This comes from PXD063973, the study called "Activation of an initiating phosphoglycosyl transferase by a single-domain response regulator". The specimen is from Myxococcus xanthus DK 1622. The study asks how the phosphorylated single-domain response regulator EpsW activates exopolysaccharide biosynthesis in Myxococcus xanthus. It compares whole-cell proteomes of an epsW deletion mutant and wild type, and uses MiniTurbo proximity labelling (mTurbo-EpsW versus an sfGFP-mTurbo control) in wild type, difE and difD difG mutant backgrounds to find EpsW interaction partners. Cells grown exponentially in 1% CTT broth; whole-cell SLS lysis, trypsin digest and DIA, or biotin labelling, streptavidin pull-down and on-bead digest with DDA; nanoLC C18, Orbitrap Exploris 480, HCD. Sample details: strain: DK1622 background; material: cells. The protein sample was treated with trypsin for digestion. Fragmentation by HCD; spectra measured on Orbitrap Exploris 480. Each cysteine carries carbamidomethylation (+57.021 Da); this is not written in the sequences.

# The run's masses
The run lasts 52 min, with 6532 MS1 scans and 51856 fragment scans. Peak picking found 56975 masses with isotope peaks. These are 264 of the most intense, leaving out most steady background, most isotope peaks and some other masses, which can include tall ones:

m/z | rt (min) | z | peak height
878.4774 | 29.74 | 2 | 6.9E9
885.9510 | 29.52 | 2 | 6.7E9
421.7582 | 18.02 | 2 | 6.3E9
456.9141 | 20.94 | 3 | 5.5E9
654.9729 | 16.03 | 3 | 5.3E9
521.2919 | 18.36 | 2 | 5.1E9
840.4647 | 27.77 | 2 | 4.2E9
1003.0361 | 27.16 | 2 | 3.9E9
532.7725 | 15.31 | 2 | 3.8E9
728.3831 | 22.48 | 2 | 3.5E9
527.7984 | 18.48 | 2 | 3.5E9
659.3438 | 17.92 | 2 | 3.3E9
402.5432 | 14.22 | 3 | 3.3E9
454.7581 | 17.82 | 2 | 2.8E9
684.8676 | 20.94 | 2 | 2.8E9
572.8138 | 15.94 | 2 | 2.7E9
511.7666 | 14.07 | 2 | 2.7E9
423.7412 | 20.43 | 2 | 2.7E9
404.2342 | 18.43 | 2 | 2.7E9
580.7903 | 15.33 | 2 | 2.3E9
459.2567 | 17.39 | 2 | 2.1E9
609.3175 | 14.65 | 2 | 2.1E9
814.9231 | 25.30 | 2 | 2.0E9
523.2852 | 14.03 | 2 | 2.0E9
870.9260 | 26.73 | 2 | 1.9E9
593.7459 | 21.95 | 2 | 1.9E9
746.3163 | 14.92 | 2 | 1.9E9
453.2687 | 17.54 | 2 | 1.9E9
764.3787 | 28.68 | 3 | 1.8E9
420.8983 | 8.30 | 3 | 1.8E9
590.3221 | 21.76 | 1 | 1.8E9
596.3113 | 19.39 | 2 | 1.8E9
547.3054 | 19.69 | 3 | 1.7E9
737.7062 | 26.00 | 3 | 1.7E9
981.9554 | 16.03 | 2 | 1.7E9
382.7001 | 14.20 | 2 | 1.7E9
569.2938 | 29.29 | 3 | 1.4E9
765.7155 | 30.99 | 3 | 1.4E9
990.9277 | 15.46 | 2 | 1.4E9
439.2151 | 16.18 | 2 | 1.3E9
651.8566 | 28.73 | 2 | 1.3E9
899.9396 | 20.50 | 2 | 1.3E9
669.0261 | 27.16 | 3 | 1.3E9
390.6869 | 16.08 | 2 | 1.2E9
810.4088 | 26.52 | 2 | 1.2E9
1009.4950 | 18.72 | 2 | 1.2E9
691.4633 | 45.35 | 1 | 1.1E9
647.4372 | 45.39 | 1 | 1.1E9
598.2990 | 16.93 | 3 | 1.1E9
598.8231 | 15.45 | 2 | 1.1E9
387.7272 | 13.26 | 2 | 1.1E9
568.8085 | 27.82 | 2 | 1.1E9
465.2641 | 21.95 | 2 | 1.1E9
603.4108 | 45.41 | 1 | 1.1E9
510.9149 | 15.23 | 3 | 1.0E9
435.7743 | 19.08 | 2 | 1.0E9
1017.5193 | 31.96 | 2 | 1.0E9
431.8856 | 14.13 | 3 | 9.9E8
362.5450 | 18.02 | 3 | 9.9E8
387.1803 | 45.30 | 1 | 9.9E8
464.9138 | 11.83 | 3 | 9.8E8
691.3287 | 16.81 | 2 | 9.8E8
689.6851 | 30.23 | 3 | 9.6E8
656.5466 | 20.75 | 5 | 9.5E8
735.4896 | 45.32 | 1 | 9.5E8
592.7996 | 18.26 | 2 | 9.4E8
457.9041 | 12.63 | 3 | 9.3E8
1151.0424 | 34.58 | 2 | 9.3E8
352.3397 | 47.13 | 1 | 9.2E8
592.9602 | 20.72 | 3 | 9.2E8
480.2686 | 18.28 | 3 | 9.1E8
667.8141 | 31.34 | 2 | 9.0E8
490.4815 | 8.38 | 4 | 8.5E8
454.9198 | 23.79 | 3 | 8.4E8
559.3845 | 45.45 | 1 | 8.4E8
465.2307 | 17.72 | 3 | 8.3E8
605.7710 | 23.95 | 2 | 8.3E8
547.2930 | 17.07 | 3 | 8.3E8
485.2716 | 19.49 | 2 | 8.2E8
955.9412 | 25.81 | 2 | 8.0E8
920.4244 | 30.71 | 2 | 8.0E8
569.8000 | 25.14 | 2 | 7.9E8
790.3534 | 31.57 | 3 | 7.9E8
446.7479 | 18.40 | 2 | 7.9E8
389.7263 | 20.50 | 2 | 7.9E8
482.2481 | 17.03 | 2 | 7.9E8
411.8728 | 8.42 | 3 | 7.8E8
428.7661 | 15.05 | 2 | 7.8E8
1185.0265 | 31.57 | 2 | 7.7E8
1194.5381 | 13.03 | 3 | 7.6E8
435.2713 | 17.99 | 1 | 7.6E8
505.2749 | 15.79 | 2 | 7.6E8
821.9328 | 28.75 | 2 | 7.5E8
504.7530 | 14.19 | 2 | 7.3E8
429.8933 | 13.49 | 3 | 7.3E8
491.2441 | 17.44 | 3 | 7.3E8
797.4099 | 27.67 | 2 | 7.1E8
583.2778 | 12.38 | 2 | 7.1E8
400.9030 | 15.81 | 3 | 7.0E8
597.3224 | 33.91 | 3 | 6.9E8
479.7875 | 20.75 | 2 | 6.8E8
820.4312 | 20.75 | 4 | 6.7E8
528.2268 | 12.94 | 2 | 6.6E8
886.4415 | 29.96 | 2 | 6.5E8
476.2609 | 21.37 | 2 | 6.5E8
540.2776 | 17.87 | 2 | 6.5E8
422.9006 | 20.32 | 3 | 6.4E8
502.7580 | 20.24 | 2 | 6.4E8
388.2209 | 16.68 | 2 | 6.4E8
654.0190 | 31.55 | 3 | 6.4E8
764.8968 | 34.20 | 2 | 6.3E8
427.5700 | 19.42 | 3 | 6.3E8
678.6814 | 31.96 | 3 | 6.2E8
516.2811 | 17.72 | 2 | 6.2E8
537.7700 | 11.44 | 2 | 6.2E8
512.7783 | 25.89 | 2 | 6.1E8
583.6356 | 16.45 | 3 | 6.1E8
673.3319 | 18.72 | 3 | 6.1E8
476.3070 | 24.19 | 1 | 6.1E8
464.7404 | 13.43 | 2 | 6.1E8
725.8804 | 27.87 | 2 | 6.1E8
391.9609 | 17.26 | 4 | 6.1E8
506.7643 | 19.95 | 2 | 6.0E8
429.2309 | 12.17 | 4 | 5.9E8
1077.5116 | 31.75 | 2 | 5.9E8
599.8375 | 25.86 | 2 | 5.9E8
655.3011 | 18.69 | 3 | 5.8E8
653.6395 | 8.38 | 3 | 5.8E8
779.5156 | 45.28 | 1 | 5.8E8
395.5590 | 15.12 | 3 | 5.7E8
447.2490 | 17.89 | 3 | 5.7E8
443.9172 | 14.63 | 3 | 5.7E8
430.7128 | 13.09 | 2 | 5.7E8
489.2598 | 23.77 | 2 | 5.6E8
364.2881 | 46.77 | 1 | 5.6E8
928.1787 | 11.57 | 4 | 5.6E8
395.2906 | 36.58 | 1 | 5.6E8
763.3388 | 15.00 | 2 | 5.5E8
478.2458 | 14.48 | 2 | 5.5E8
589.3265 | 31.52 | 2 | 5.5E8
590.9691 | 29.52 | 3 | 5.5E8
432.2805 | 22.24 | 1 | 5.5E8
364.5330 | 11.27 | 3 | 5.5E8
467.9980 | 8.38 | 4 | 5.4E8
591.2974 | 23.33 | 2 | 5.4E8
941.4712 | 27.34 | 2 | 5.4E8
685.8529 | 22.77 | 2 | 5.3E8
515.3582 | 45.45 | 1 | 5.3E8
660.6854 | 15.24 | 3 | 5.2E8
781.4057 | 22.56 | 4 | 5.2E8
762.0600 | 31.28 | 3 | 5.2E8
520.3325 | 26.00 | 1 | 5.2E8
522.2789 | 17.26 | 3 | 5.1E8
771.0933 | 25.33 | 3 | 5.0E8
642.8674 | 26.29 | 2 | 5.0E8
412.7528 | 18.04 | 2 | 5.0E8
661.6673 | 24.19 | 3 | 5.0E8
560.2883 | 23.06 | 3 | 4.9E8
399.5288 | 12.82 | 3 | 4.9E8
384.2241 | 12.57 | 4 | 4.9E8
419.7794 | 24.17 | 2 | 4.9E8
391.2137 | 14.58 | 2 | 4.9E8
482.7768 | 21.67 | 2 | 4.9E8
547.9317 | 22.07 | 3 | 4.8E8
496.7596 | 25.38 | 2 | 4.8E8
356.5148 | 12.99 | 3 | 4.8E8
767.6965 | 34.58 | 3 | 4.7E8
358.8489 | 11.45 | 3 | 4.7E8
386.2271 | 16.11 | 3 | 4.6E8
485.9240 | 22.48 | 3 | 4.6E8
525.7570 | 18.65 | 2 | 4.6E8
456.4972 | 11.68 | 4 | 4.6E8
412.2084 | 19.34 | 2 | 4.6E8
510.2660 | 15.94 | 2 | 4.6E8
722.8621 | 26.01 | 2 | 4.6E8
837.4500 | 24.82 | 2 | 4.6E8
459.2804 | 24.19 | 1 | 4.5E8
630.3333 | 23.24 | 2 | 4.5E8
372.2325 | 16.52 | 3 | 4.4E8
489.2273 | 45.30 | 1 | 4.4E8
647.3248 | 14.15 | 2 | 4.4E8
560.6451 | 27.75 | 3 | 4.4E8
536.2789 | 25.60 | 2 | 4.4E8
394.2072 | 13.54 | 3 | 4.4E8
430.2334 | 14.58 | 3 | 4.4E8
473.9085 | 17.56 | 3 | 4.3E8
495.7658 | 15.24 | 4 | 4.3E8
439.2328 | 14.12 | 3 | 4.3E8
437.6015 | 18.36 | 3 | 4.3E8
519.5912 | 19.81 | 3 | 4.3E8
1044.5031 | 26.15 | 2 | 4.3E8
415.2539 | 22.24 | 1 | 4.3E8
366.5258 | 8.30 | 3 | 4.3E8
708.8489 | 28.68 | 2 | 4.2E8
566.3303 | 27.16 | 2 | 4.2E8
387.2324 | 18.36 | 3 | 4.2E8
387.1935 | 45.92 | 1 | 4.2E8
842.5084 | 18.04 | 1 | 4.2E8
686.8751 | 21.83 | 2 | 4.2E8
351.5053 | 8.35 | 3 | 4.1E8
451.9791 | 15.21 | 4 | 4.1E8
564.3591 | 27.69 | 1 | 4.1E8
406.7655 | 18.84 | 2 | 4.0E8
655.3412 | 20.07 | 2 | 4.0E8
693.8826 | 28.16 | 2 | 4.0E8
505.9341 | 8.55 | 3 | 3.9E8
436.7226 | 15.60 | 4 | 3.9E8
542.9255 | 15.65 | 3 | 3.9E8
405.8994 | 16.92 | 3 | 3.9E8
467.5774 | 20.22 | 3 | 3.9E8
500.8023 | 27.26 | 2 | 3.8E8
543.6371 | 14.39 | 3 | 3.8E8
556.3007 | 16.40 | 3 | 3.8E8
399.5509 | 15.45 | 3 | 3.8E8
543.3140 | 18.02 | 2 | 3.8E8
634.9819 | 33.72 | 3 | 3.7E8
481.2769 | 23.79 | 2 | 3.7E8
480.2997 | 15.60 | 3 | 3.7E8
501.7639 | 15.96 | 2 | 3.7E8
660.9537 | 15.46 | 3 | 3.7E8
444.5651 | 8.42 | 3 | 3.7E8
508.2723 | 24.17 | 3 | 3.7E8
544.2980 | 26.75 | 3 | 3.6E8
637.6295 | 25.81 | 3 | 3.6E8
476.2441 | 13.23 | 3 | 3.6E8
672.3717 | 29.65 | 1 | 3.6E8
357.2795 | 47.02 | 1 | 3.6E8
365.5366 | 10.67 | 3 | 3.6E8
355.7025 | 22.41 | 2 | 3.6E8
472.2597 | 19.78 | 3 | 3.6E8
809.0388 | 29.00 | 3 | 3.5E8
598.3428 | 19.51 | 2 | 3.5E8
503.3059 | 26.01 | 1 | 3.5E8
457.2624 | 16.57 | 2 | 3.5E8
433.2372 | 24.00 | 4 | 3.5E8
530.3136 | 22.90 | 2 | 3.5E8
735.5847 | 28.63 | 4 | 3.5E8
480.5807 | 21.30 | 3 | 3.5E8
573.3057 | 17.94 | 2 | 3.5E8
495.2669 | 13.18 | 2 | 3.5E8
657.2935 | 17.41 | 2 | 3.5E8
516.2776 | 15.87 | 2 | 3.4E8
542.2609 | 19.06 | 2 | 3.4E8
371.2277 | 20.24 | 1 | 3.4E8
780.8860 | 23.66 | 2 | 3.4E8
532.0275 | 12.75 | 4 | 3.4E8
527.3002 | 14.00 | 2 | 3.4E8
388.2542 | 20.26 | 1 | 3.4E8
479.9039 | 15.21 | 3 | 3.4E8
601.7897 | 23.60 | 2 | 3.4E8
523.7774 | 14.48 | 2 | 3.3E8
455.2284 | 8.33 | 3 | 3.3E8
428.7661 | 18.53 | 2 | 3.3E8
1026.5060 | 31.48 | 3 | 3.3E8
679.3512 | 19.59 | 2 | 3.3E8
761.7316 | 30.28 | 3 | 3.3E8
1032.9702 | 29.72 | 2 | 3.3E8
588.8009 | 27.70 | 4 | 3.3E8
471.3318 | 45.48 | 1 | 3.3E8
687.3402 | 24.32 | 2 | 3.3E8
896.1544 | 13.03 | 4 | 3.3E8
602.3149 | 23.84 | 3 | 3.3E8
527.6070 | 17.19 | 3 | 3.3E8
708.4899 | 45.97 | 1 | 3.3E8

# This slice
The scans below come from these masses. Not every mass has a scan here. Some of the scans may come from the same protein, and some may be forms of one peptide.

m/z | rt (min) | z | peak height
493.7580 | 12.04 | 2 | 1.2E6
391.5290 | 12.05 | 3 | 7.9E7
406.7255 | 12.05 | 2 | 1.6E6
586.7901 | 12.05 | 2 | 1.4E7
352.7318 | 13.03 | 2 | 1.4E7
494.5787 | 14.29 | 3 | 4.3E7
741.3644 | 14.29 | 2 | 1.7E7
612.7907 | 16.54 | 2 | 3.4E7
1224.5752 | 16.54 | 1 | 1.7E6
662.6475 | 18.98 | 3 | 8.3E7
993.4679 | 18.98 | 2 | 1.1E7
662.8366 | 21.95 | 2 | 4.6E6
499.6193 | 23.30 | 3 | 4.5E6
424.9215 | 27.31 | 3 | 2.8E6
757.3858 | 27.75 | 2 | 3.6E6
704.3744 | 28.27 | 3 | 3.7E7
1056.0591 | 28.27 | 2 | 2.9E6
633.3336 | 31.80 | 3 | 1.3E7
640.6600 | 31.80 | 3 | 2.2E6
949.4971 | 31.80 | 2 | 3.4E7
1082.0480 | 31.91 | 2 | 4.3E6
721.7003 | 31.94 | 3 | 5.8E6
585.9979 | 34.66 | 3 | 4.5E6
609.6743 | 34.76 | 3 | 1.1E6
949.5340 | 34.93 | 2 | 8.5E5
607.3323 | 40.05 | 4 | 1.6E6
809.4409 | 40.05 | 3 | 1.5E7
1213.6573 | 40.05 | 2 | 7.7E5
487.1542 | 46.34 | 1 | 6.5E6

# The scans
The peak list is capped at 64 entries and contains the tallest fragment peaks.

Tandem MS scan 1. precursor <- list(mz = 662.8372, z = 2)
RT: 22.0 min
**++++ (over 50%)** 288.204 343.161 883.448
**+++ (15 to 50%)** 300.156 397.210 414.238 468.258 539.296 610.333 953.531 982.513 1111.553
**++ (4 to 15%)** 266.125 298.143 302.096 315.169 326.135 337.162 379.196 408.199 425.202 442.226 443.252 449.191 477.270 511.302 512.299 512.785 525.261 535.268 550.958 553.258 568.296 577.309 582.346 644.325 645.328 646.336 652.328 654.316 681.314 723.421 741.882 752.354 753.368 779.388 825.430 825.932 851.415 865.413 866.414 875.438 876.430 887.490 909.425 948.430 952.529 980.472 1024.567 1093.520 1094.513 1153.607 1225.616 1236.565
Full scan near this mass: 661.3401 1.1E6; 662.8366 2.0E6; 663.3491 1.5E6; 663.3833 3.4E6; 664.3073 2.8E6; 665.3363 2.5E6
Labelled peaks:
315.169,a3
326.135,b3-NH3
337.162,internal-AHQ
343.161,b3
408.199,internal-AAHQ
414.238,a4
425.202,b4-NH3
442.226,b4
468.258,y4
539.296,y5
553.258,b10-NH3++
610.333,y6
654.316,p-NH3++
723.421,y7
866.414,y8-NH3
883.448,y8
982.513,y9
1111.553,y10
1225.616,y11
Proposed peptide: VNEVCLAAHQAL, probability 99%

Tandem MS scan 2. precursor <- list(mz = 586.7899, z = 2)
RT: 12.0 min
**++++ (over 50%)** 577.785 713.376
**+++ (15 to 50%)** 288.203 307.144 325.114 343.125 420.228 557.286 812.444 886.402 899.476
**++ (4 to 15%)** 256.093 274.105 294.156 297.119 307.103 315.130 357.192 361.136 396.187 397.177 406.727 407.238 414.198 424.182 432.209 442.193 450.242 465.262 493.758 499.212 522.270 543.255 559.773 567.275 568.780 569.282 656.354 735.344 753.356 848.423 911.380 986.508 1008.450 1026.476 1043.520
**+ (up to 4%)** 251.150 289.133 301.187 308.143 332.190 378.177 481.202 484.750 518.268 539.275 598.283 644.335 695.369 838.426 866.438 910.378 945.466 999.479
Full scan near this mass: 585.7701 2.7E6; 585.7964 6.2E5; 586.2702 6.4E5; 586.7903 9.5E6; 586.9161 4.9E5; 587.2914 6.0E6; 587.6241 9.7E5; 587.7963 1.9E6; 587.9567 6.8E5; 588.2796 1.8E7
Labelled peaks:
251.150,internal-HI
256.093,b3-H2O
274.105,b3
289.133,y2-H2O
294.156,internal-GVH
307.144,y2
343.125,b4-H2O
357.192,y6++
361.136,b4
406.727,y7++
407.238,internal-GVHI
420.228,y3
442.193,b5-H2O
450.242,y8++
484.750,y9-H2O++
493.758,y9++
499.212,b6-H2O
522.270,y10++
539.275,y4-H2O
557.286,y4
577.785,p-H2O++
598.283,b7-H2O
656.354,y5
713.376,y6
735.344,b8-H2O
753.356,b8
812.444,y7
848.423,b9-H2O
866.438,b9
899.476,y8
986.508,y9
1008.450,b10-H2O
1026.476,b10
Proposed peptide: EGSSVGVHICK, probability 99%

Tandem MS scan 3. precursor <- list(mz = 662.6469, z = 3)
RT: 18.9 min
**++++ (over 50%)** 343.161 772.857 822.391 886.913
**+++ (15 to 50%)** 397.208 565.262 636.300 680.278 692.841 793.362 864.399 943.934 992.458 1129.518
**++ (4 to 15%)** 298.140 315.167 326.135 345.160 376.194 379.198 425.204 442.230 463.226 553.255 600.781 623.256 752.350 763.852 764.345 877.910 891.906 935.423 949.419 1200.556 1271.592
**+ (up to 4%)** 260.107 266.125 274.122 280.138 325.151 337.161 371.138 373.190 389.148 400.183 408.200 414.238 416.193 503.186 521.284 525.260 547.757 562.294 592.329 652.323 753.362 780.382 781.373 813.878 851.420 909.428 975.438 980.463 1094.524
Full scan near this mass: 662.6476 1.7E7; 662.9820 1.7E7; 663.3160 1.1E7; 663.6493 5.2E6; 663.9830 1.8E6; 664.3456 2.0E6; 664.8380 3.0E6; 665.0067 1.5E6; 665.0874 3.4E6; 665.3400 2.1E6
Compared with scan 1, this peptide measures about 661.26 Da heavier. Shared peaks include that scan's b3 and b4. Shifted by that mass: scan 1's y4 to 1129.518 (y11 here), y5 to 1200.556 (y12 here), y6 to 1271.592 (y13 here).
Labelled peaks:
260.107,internal-VC
266.125,internal-HQ
274.122,internal-CL
315.167,a3
325.151,b3-H2O
326.135,b3-NH3
337.161,internal-AHQ
343.161,b3
345.160,internal-CLA
371.138,internal-EVC-H2O
373.190,internal-VCL
376.194,y4
389.148,internal-EVC
408.200,internal-AAHQ
414.238,a4
416.193,internal-CLAA
425.204,b4-NH3
442.230,b4
463.226,y5
553.255,b10-NH3++
565.262,y11++
600.781,y12++
623.256,y6
636.300,y13++
680.278,y7
692.841,y14++
763.852,y15-H2O++
764.345,y15-NH3++
772.857,y15++
793.362,y8
813.878,y16-NH3++
822.391,y16++
864.399,y9
877.910,y17-H2O++
886.913,y17++
935.423,y18-NH3++
943.934,y18++
975.438,y10-NH3
992.458,y10
1129.518,y11
1200.556,y12
1271.592,y13
Proposed peptide: VNEVCLAAHQALGCSGGSR, probability 99%

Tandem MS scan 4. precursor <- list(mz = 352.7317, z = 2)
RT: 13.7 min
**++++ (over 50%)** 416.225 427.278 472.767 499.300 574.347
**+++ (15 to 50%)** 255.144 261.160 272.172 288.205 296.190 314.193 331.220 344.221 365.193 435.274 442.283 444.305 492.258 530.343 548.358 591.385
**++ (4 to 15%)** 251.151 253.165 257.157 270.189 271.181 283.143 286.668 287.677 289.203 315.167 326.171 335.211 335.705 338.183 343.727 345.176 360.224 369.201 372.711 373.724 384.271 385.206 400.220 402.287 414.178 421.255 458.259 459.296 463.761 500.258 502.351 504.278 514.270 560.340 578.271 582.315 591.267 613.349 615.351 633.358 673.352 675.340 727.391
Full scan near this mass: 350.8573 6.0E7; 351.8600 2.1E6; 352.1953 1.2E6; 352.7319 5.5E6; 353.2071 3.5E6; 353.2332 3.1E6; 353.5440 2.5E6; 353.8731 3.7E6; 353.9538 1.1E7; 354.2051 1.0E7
Labelled peaks: nothing assigned
Proposed peptide: unidentified

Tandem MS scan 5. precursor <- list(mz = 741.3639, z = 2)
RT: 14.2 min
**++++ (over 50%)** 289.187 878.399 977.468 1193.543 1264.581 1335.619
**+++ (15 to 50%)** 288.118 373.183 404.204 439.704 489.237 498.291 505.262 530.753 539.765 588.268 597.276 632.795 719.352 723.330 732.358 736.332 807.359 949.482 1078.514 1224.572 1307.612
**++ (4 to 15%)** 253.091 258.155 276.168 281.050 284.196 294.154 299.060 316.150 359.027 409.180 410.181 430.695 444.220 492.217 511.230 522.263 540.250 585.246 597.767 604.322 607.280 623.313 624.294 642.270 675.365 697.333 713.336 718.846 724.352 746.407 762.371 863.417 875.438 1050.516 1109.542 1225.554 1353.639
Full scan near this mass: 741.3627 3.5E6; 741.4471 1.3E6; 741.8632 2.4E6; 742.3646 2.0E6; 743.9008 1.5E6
Labelled peaks:
258.155,b2
288.118,internal-TDA
289.187,y3
316.150,internal-VTD
373.183,b3
430.695,b8-H2O++
439.704,b8++
444.220,b4
489.237,b9++
505.262,y5
530.753,b10-H2O++
539.765,b10++
588.268,b11-H2O++
597.276,b11++
604.322,y6
607.280,b5
632.795,b12++
675.365,y7
732.358,p-H2O++
736.332,b6
746.407,y8
807.359,b7
875.438,y9
878.399,b8
977.468,b9
1050.516,a10
1078.514,b10
1109.542,y11
1193.543,b11
1224.572,y12
1264.581,b12
1335.619,b13
Proposed peptide: TRDAYEAAVTDAAK, probability 99%

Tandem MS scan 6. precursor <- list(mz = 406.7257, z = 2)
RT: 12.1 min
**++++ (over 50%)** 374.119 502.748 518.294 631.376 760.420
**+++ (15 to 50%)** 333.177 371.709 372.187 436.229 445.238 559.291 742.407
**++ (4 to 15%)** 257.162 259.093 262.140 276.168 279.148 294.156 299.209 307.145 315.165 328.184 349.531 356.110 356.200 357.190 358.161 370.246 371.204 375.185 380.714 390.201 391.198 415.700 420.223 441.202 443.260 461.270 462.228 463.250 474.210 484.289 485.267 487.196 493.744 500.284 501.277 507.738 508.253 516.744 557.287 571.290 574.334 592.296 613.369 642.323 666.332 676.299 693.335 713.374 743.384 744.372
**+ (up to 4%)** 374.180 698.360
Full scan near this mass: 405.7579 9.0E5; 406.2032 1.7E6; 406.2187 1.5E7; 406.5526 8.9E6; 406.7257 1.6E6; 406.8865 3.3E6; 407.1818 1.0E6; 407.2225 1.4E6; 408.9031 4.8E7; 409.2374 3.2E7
Against scan 2, the neutral mass is about 360.13 Da lighter. The two peak together, so the shorter may have broken off the longer in the ion source. Shared peaks include that scan's y2, y3, y4, y6 and y6++. Moved by the same mass: that scan's b10 to 666.332 (b6 here).
Labelled peaks:
279.148,y4++
307.145,y2
357.190,y6++
420.223,y3
557.287,y4
666.332,b6
713.374,y6
Proposed peptide: VGVHICK, probability 65%

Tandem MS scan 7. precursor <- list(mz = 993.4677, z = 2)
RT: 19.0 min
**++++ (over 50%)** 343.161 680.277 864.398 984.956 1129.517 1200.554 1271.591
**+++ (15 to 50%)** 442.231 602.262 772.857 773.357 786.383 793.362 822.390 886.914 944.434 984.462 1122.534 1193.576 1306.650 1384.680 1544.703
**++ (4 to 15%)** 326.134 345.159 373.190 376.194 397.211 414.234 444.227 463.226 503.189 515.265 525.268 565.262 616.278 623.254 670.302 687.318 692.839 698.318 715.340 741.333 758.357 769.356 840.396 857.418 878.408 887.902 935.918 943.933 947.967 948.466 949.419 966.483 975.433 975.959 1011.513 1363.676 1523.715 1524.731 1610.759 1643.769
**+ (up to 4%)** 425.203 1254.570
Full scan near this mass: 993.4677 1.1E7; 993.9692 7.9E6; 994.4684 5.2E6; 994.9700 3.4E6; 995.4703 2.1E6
The same neutral mass as scan 3, at another charge and at about the same time. Recurring here: scan 3's y11++, y12, y13, y14++, y15++, y16++, y17++ and y18++.
Labelled peaks:
326.134,b3-NH3
343.161,b3
345.159,internal-CLA
373.190,internal-VCL
376.194,y4
414.234,a4
425.203,b4-NH3
442.231,b4
444.227,internal-VCLA
463.226,y5
503.189,internal-NEVC
565.262,y11++
602.262,b5
623.254,y6
680.277,y7
692.839,y14++
698.318,b6-NH3
715.340,b6
769.356,b7-NH3
772.857,y15++
773.357,y15++ iso1
786.383,b7
793.362,y8
822.390,y16++
840.396,b8-NH3
857.418,b8
864.398,y9
878.408,y17-NH3++
886.914,y17++
943.933,y18++
944.434,y18++ iso1
975.433,y10-NH3
984.462,p-H2O++
984.956,p-NH3++
1122.534,b10
1129.517,y11
1193.576,b11
1200.554,y12
1254.570,y13-NH3
1271.591,y13
1306.650,b12
1363.676,b13
1384.680,y14
1523.715,b14
1524.731,b14 iso1
1544.703,y15
1643.769,y16
Proposed peptide: VNEVCLAAHQALGCSGGSR, probability 99%

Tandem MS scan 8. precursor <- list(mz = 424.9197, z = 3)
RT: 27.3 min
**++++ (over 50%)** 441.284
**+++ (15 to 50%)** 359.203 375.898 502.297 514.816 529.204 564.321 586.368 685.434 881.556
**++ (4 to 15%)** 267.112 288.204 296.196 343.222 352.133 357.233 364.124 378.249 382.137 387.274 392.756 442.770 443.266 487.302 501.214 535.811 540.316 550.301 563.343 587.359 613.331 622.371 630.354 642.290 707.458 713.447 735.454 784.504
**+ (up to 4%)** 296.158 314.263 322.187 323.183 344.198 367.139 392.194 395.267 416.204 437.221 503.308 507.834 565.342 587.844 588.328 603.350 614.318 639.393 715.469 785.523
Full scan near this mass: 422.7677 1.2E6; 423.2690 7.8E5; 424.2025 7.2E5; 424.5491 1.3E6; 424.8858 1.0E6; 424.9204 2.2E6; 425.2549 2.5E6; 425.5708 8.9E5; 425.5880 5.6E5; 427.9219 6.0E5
Labelled peaks:
296.196,internal-PVV
343.222,y6++
344.198,internal-FPV
359.203,y3
375.898,y10+++
392.194,b3
392.756,y7++
395.267,internal-PVVV
441.284,y8++
443.266,internal-FPVV
487.302,y4
514.816,y9++
540.316,internal-PFPVV
563.343,y10++
586.368,y5
685.434,y6
784.504,y7
881.556,y8
Proposed peptide: FPFPVVVKPSR, probability 99%

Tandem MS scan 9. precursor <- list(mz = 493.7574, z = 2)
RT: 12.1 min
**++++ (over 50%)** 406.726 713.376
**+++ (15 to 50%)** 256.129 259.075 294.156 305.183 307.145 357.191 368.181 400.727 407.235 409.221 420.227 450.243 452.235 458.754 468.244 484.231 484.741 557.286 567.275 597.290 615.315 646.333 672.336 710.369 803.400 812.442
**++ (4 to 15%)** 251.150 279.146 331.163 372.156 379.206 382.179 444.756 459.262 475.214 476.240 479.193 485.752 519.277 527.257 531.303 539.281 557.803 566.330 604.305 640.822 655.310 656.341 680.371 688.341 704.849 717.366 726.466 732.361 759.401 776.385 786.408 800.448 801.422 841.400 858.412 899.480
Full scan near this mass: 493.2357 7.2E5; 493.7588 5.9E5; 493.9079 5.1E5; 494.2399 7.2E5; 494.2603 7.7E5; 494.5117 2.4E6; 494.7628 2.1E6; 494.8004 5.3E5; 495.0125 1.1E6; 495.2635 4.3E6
Compared with scan 2, this peptide measures about 186.06 Da lighter. The two peak together, so the shorter may have broken off the longer in the ion source. Recurring here: that scan's y3, y4, y6, y6++, y7, y7++, y8 and y8++. Moved by the same mass: scan 2's b9 to 680.371 (b7 here).
Labelled peaks:
256.129,b3-H2O
279.146,y4++
294.156,internal-GVH
307.145,y2
331.163,b4
357.191,y6++
406.726,y7++
420.227,y3
450.243,y8++
557.286,y4
680.371,b7
713.376,y6
812.442,y7
899.480,y8
Proposed peptide: SSVGVHICK, probability 99%

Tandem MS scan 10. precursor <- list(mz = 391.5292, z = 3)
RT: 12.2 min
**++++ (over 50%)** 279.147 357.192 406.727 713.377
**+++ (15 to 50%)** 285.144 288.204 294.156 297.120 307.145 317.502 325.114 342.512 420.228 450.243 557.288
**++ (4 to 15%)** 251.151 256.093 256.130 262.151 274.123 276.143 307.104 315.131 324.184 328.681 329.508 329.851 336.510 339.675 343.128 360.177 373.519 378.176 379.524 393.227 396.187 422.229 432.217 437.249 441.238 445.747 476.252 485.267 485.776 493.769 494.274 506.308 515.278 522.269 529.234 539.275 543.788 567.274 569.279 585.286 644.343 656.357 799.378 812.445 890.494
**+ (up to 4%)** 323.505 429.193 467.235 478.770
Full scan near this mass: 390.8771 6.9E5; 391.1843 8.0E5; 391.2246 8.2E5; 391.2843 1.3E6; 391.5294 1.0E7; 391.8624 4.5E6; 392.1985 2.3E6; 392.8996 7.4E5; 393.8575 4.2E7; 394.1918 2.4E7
Same neutral mass as scan 2, at another charge and at about the same time. Recurring here: scan 2's y4, y5, y6, y6++, y7, y7++, y8++ and y10++.
Labelled peaks:
251.151,internal-HI
256.093,b3-H2O
274.123,internal-IC
279.147,y4++
294.156,internal-GVH
307.145,y2
328.681,y5++
329.508,y9+++
343.128,b4-H2O
357.192,y6++
393.227,internal-VGVH
406.727,y7++
420.228,y3
441.238,y8-H2O++
450.243,y8++
522.269,y10++
539.275,y4-H2O
557.288,y4
656.357,y5
713.377,y6
812.445,y7
Proposed peptide: EGSSVGVHICK, probability 99%

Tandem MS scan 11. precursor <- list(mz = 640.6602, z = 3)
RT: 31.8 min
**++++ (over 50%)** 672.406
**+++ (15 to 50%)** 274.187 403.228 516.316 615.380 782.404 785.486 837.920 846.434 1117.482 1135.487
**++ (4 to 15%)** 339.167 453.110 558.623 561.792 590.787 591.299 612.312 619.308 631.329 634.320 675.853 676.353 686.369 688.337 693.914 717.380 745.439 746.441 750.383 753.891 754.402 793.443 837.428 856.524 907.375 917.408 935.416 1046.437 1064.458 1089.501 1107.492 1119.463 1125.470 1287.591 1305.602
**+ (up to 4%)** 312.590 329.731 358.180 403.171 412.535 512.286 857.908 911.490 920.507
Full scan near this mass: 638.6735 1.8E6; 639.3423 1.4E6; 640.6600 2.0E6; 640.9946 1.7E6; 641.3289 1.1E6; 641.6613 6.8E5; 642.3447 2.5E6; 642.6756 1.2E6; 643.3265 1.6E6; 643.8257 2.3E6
Labelled peaks:
274.187,y2
339.167,b3-H2O
403.228,y3
516.316,y4
561.792,y10++
615.380,y5
619.308,y11++
672.406,y6
675.853,y12++
676.353,y12++ iso1
753.891,y14++
782.404,y15++
785.486,y7
837.428,y16-H2O++
837.920,y16-NH3++
846.434,y16++
856.524,y8
917.408,b9-H2O
935.416,b9
1046.437,b10-H2O
1064.458,b10
1107.492,a11
1117.482,b11-H2O
1135.487,b11
1287.591,b13-H2O
1305.602,b13
Proposed peptide: EVQGGVLDDEALGVIEVR plus a sodium ion in place of a proton (+21.982 Da), site not determined, probability 90%

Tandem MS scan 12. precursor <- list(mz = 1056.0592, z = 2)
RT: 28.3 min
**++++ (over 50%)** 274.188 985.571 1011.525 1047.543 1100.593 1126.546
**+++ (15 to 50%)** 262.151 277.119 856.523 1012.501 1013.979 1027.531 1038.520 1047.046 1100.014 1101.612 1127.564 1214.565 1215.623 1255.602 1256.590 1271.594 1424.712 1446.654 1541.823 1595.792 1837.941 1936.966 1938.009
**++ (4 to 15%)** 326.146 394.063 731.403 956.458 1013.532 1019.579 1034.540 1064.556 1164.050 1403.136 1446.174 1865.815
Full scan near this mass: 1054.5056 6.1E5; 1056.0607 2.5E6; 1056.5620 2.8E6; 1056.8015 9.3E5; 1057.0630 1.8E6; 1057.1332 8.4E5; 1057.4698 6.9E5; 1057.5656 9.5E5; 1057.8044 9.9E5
Against scan 11, the neutral mass is about 191.15 Da heavier. Recurring here: that scan's y2 and y8. Moved by the same mass: that scan's b9 to 1126.546 (b11 here), b10 to 1255.602 (b12 here).
Labelled peaks:
274.188,y2
326.146,b3-NH3
856.523,y8
985.571,y9
1011.525,b10
1027.531,y19++
1047.046,p-H2O++
1047.543,p-NH3++
1100.593,y10
1126.546,b11
1215.623,y11
1255.602,b12
1541.823,y15
1595.792,b16
1837.941,b18
1936.966,b19
Proposed peptide: GREVQGGVLDDEALGVIEVR, probability 90%

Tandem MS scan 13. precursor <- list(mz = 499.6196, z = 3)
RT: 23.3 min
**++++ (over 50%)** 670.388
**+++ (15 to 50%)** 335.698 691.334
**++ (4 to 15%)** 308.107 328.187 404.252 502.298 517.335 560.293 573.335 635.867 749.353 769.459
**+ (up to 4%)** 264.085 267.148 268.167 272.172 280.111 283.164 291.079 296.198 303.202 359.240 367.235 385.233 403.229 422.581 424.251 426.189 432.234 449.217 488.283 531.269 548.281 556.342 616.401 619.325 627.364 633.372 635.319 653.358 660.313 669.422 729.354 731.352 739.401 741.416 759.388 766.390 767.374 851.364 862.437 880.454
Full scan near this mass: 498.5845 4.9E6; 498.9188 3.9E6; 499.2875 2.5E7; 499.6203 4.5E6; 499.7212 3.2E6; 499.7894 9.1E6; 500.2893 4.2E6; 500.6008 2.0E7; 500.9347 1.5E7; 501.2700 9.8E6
Labelled peaks: nothing assigned
Proposed peptide: no reliable match

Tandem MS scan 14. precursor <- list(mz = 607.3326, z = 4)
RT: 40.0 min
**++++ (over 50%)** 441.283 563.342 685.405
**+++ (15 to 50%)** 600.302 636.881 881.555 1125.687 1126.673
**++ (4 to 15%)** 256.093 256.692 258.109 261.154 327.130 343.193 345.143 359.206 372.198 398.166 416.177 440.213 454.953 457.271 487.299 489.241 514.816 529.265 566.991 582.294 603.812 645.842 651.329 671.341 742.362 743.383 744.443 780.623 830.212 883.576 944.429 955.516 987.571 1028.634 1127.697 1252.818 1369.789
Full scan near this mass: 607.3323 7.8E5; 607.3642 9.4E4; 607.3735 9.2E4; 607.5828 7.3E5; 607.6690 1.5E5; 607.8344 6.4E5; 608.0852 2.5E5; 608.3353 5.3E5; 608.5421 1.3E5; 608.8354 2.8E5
Against scan 8, the neutral mass is about 1153.56 Da heavier. The peaks in common include scan 8's y3, y4, y8, y8++, y9++ and y10++.
Labelled peaks:
258.109,b3
327.130,b4-H2O
345.143,b4
359.206,y3
398.166,b5-H2O
416.177,b5
441.283,y8++
457.271,y12+++
487.299,y4
514.816,y9++
529.265,b6
563.342,y10++
582.294,b7-H2O
600.302,b7
636.881,y11++
671.341,b8
685.405,y12++
742.362,b9
881.555,y8
944.429,b11
1028.634,y9
1125.687,y10
1369.789,y12
Proposed peptide: DAASALAAADSLPFPFPVVVKPSR, probability 99%

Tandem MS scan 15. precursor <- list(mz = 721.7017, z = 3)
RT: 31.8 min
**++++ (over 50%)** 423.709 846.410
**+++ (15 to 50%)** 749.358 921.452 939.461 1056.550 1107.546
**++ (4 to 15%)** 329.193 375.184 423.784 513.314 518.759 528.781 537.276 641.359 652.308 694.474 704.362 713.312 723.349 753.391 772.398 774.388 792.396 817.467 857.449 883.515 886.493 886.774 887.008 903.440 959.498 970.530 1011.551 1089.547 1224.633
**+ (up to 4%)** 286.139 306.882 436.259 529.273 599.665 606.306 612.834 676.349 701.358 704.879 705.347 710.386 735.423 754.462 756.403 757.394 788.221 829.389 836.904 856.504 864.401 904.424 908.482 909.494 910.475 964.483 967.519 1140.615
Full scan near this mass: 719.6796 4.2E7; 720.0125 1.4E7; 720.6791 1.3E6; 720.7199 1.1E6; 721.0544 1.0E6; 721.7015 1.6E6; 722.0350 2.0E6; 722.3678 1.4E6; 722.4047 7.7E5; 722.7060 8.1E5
Labelled peaks:
375.184,y6++
423.709,y7++
528.781,y9++
537.276,y4
612.834,y11++
652.308,y5
749.358,y6
774.388,b8-H2O
792.396,b8
829.389,y7-NH3
846.410,y7
921.452,b9-H2O
939.461,b9
959.498,y8
1056.550,y9
1089.547,b11-H2O
1107.546,b11
1224.633,y11
Proposed peptide: AGTGTQYLFPAPLPPDQYAR, probability 90%

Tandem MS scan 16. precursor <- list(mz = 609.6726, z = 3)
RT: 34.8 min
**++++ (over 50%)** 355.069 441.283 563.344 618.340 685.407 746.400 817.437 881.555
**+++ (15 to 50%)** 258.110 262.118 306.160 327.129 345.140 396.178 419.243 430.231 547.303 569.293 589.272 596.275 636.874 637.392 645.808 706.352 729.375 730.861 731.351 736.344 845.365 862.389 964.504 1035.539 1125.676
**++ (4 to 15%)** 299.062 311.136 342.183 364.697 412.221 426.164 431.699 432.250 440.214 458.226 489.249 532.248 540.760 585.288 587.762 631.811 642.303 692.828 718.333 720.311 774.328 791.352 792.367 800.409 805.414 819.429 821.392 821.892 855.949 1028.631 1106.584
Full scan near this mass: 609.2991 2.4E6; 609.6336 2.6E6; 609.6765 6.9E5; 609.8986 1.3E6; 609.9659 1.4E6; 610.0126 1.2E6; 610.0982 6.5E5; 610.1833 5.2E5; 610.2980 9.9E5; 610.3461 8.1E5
Compared with scan 8, this peptide measures about 554.26 Da heavier. Shared peaks include that scan's y8, y8++ and y10++.
Labelled peaks:
258.110,b3
327.129,b4-H2O
342.183,y3-NH3
345.140,b4
430.231,a5
440.214,b5-H2O
441.283,y8++
458.226,b5
489.249,internal-PFPF
563.344,y10++
636.874,y11++
685.407,y12++
881.555,y8
1028.631,y9
1125.676,y10
Proposed peptide: AADSLPFPFPVVVKPSR, probability 90%

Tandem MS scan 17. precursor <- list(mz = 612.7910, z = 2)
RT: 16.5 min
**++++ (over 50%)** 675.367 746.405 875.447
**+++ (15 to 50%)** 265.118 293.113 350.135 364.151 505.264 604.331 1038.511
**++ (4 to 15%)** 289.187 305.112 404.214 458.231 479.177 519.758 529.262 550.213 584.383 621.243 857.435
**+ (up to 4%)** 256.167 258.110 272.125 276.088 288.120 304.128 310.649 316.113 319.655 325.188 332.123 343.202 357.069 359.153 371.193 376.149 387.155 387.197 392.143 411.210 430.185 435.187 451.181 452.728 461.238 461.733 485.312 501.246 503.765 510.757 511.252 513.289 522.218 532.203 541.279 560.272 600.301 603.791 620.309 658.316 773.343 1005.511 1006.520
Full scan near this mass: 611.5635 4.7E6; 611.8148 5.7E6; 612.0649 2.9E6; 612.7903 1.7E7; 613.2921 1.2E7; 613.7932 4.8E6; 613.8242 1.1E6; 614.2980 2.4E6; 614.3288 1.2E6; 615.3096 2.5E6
Against scan 5, the neutral mass is about 257.15 Da lighter. Shared peaks include that scan's y3, y5, y6, y7, y8 and y9. Shifted by that mass: scan 5's b5 to 350.135 (b3 here), b6 to 479.177 (b4 here), b7 to 550.213 (b5 here).
Labelled peaks:
258.110,internal-DAA
265.118,internal-YE-CO
272.125,internal-EAA
288.120,internal-TDA
289.187,y3
293.113,internal-YE
332.123,b3-H2O
350.135,b3
364.151,internal-AYE
371.193,internal-EAAV
404.214,y4
435.187,internal-AYEA
451.181,a4
479.177,b4
505.264,y5
510.757,y10-H2O++
519.758,y10++
522.218,a5
532.203,b5-H2O
550.213,b5
603.791,p-H2O++
604.331,y6
675.367,y7
746.405,y8
857.435,y9-H2O
875.447,y9
1038.511,y10
Proposed peptide: DAYEAAVTDAAK, probability 99%

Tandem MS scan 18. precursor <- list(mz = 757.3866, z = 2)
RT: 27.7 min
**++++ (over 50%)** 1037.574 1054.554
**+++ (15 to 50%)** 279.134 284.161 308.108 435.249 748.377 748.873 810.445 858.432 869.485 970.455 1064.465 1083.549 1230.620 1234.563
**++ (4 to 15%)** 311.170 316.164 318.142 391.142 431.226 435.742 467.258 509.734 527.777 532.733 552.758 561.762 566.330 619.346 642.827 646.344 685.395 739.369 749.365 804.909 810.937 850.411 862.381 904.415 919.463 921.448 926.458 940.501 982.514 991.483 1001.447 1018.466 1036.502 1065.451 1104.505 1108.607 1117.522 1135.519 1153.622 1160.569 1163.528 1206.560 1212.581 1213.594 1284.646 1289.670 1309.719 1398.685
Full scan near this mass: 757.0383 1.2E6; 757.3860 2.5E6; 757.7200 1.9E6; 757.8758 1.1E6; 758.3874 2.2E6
Labelled peaks:
284.161,y3
316.164,internal-FPA
431.226,y4
748.377,p-H2O++
748.873,p-NH3++
919.463,y8-NH3
970.455,b9
1083.549,b10
1212.581,b11-H2O
1213.594,b11-NH3
1230.620,b11
1398.685,b13
Proposed peptide: YKAGTGTQYLFPAP, probability 65%

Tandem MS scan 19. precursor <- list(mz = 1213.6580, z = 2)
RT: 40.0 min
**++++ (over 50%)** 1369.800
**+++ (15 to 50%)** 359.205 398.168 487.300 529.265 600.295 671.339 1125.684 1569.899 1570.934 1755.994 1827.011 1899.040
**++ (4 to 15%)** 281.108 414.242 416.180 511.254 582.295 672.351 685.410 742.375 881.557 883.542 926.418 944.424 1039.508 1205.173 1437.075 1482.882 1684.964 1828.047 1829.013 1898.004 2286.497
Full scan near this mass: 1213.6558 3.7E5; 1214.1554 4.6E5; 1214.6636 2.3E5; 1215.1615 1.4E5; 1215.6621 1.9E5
Same neutral mass as scan 14, in a different charge state and at about the same time. Recurring here: scan 14's b9, b11, y3, y4, y8, y10, y12 and y12++.
Labelled peaks:
359.205,y3
398.168,b5-H2O
416.180,b5
487.300,y4
511.254,b6-H2O
529.265,b6
582.295,b7-H2O
600.295,b7
671.339,b8
685.410,y12++
742.375,b9
881.557,y8
926.418,b11-H2O
944.424,b11
1039.508,b12-H2O
1125.684,y10
1369.800,y12
1482.882,y13
1569.899,y14
1684.964,y15
1755.994,y16
1827.011,y17
Proposed peptide: DAASALAAADSLPFPFPVVVKPSR, probability 99%

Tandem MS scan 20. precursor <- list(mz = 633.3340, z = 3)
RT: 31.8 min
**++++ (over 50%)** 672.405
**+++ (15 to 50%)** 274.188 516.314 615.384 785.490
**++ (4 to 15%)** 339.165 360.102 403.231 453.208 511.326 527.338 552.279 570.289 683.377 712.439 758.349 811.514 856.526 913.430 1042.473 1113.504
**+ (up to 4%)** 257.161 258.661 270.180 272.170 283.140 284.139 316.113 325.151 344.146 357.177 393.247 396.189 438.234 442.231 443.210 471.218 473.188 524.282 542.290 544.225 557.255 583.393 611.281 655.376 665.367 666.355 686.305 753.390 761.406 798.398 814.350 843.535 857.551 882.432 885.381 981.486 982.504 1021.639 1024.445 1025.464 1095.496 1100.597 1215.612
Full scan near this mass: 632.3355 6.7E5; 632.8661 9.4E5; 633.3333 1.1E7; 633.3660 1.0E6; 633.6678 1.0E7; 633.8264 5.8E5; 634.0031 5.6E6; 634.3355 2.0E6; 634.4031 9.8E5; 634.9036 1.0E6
Relative to scan 11, this peptide measures about 21.98 Da lighter. Recurring here: scan 11's y2, y3, y4, y5, y6, y7 and y8. Shifted by that mass: scan 11's b9 to 913.430, b10 to 1042.473, b11 to 1113.504.
Labelled peaks:
257.161,y2-NH3
258.661,y4++
270.180,internal-GVL
274.188,y2
316.113,internal-DEA
339.165,b3-H2O
344.146,internal-LDD
357.177,b3
360.102,internal-DDE
393.247,y7++
396.189,b4-H2O
403.231,y3
453.208,b5-H2O
471.218,b5
473.188,internal-LDDE
516.314,y4
542.290,y10-NH3++
552.279,b6-H2O
570.289,b6
615.384,y5
655.376,y6-NH3
665.367,b7-H2O
672.405,y6
683.377,b7
785.490,y7
798.398,b8
856.526,y8
913.430,b9
1042.473,b10
1095.496,b11-H2O
1100.597,y10
1113.504,b11
Proposed peptide: EVQGGVLDDEALGVIEVR, probability 99%

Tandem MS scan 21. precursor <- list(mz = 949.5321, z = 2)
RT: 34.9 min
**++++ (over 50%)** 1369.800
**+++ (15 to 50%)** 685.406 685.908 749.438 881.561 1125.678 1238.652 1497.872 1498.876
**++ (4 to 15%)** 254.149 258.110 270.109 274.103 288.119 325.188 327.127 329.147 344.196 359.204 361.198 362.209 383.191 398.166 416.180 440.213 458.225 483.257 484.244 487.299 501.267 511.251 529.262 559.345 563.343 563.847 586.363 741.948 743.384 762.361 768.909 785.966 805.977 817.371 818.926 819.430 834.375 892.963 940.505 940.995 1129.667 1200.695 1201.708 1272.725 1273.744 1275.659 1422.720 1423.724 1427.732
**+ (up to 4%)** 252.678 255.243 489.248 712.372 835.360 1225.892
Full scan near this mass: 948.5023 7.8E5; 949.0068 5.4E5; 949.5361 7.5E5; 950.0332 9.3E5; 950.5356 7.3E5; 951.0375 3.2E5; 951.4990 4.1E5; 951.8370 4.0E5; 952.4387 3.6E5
Relative to scan 16, the neutral mass is about 71.05 Da heavier. The peaks in common include that scan's y8, y10, y10++ and y12++.
Labelled peaks:
258.110,internal-AAD
274.103,internal-ADS
329.147,b4
344.196,internal-FPV
359.204,y3
398.166,b5-H2O
416.180,b5
487.299,y4
489.248,internal-PFPF
501.267,a6
511.251,b6-H2O
529.262,b6
563.343,y10++
563.847,y10++ iso1
586.363,y5
685.406,y12++
685.908,y12++ iso1
741.948,y13++
881.561,y8
1125.678,y10
1369.800,y12
Proposed peptide: AAADSLPFPFPVVVKPSR, probability 99%

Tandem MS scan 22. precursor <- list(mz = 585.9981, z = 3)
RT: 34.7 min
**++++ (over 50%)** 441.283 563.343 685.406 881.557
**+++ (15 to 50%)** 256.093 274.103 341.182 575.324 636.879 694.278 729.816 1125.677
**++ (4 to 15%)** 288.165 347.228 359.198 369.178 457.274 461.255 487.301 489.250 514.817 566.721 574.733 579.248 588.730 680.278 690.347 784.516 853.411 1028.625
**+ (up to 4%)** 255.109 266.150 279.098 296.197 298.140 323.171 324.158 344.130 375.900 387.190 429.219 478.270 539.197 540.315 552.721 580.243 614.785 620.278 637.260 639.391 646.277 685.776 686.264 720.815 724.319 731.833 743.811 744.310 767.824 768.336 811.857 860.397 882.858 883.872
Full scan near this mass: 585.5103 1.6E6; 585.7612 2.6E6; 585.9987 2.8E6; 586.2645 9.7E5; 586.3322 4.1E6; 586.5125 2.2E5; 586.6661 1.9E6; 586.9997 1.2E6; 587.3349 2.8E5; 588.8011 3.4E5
Against scan 16, this peptide measures about 71.02 Da lighter. Shared peaks include scan 16's y8, y8++, y9, y10, y10++, y11++ and y12++.
Labelled peaks:
256.093,b3-H2O
274.103,b3
296.197,internal-PVV
369.178,b4-H2O
387.190,b4
441.283,y8++
487.301,y4
489.250,internal-PFPF
514.817,y9++
540.315,internal-PFPVV
563.343,y10++
636.879,y11++
639.391,internal-PFPVVV
685.406,y12++
784.516,y7
881.557,y8
1028.625,y9
1125.677,y10
Proposed peptide: ADSLPFPFPVVVKPSR, probability 99%

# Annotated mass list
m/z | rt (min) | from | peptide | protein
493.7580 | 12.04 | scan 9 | SSVGVHICK | ddl
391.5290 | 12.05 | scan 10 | EGSSVGVHICK | ddl
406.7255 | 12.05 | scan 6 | VGVHICK (uncertain) | ddl, if the peptide is right
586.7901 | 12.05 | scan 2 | EGSSVGVHICK | ddl
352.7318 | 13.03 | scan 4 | unlabelled | -
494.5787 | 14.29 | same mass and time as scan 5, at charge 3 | TRDAYEAAVTDAAK | ddl
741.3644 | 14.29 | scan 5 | TRDAYEAAVTDAAK | ddl
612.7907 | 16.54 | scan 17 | DAYEAAVTDAAK | ddl
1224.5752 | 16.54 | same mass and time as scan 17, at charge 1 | DAYEAAVTDAAK | ddl
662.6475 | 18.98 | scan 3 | VNEVCLAAHQALGCSGGSR | ddl
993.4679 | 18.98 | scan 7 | VNEVCLAAHQALGCSGGSR | ddl
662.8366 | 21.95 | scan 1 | VNEVCLAAHQAL | ddl
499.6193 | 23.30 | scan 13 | unlabelled | -
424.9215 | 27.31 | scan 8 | FPFPVVVKPSR | ddl
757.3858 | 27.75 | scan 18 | YKAGTGTQYLFPAP (uncertain) | ddl, if the peptide is right
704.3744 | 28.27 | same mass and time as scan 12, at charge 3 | GREVQGGVLDDEALGVIEVR | ddl
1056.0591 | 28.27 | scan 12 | GREVQGGVLDDEALGVIEVR | ddl
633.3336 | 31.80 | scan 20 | EVQGGVLDDEALGVIEVR | ddl
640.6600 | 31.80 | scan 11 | EVQGGVLDDEALGVIEVR, carrying a sodium ion in place of a proton (+21.982 Da) at an undetermined site | ddl
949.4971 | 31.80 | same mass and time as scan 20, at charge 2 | EVQGGVLDDEALGVIEVR | ddl
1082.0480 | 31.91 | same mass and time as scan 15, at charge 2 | AGTGTQYLFPAPLPPDQYAR | ddl
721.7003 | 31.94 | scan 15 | AGTGTQYLFPAPLPPDQYAR | ddl
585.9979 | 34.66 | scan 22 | ADSLPFPFPVVVKPSR | ddl
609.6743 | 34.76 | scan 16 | AADSLPFPFPVVVKPSR | ddl
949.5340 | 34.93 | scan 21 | AAADSLPFPFPVVVKPSR | ddl
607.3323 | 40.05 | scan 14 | DAASALAAADSLPFPFPVVVKPSR | ddl
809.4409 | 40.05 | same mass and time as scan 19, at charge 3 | DAASALAAADSLPFPFPVVVKPSR | ddl
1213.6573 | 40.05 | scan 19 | DAASALAAADSLPFPFPVVVKPSR | ddl
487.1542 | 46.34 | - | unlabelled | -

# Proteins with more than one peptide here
- Scans 1, 2, 3, 5, 7, 8, 9, 10, 11, 12, 14, 15, 16, 17, 19, 20, 21 and 22: 14 peptides of D-alanine--D-alanine ligase (ddl, Q1D0T3). These scans cover residues 132-180, 193-212 and 226-264 of its 318 residues. Scans 6 and 18 may belong here too.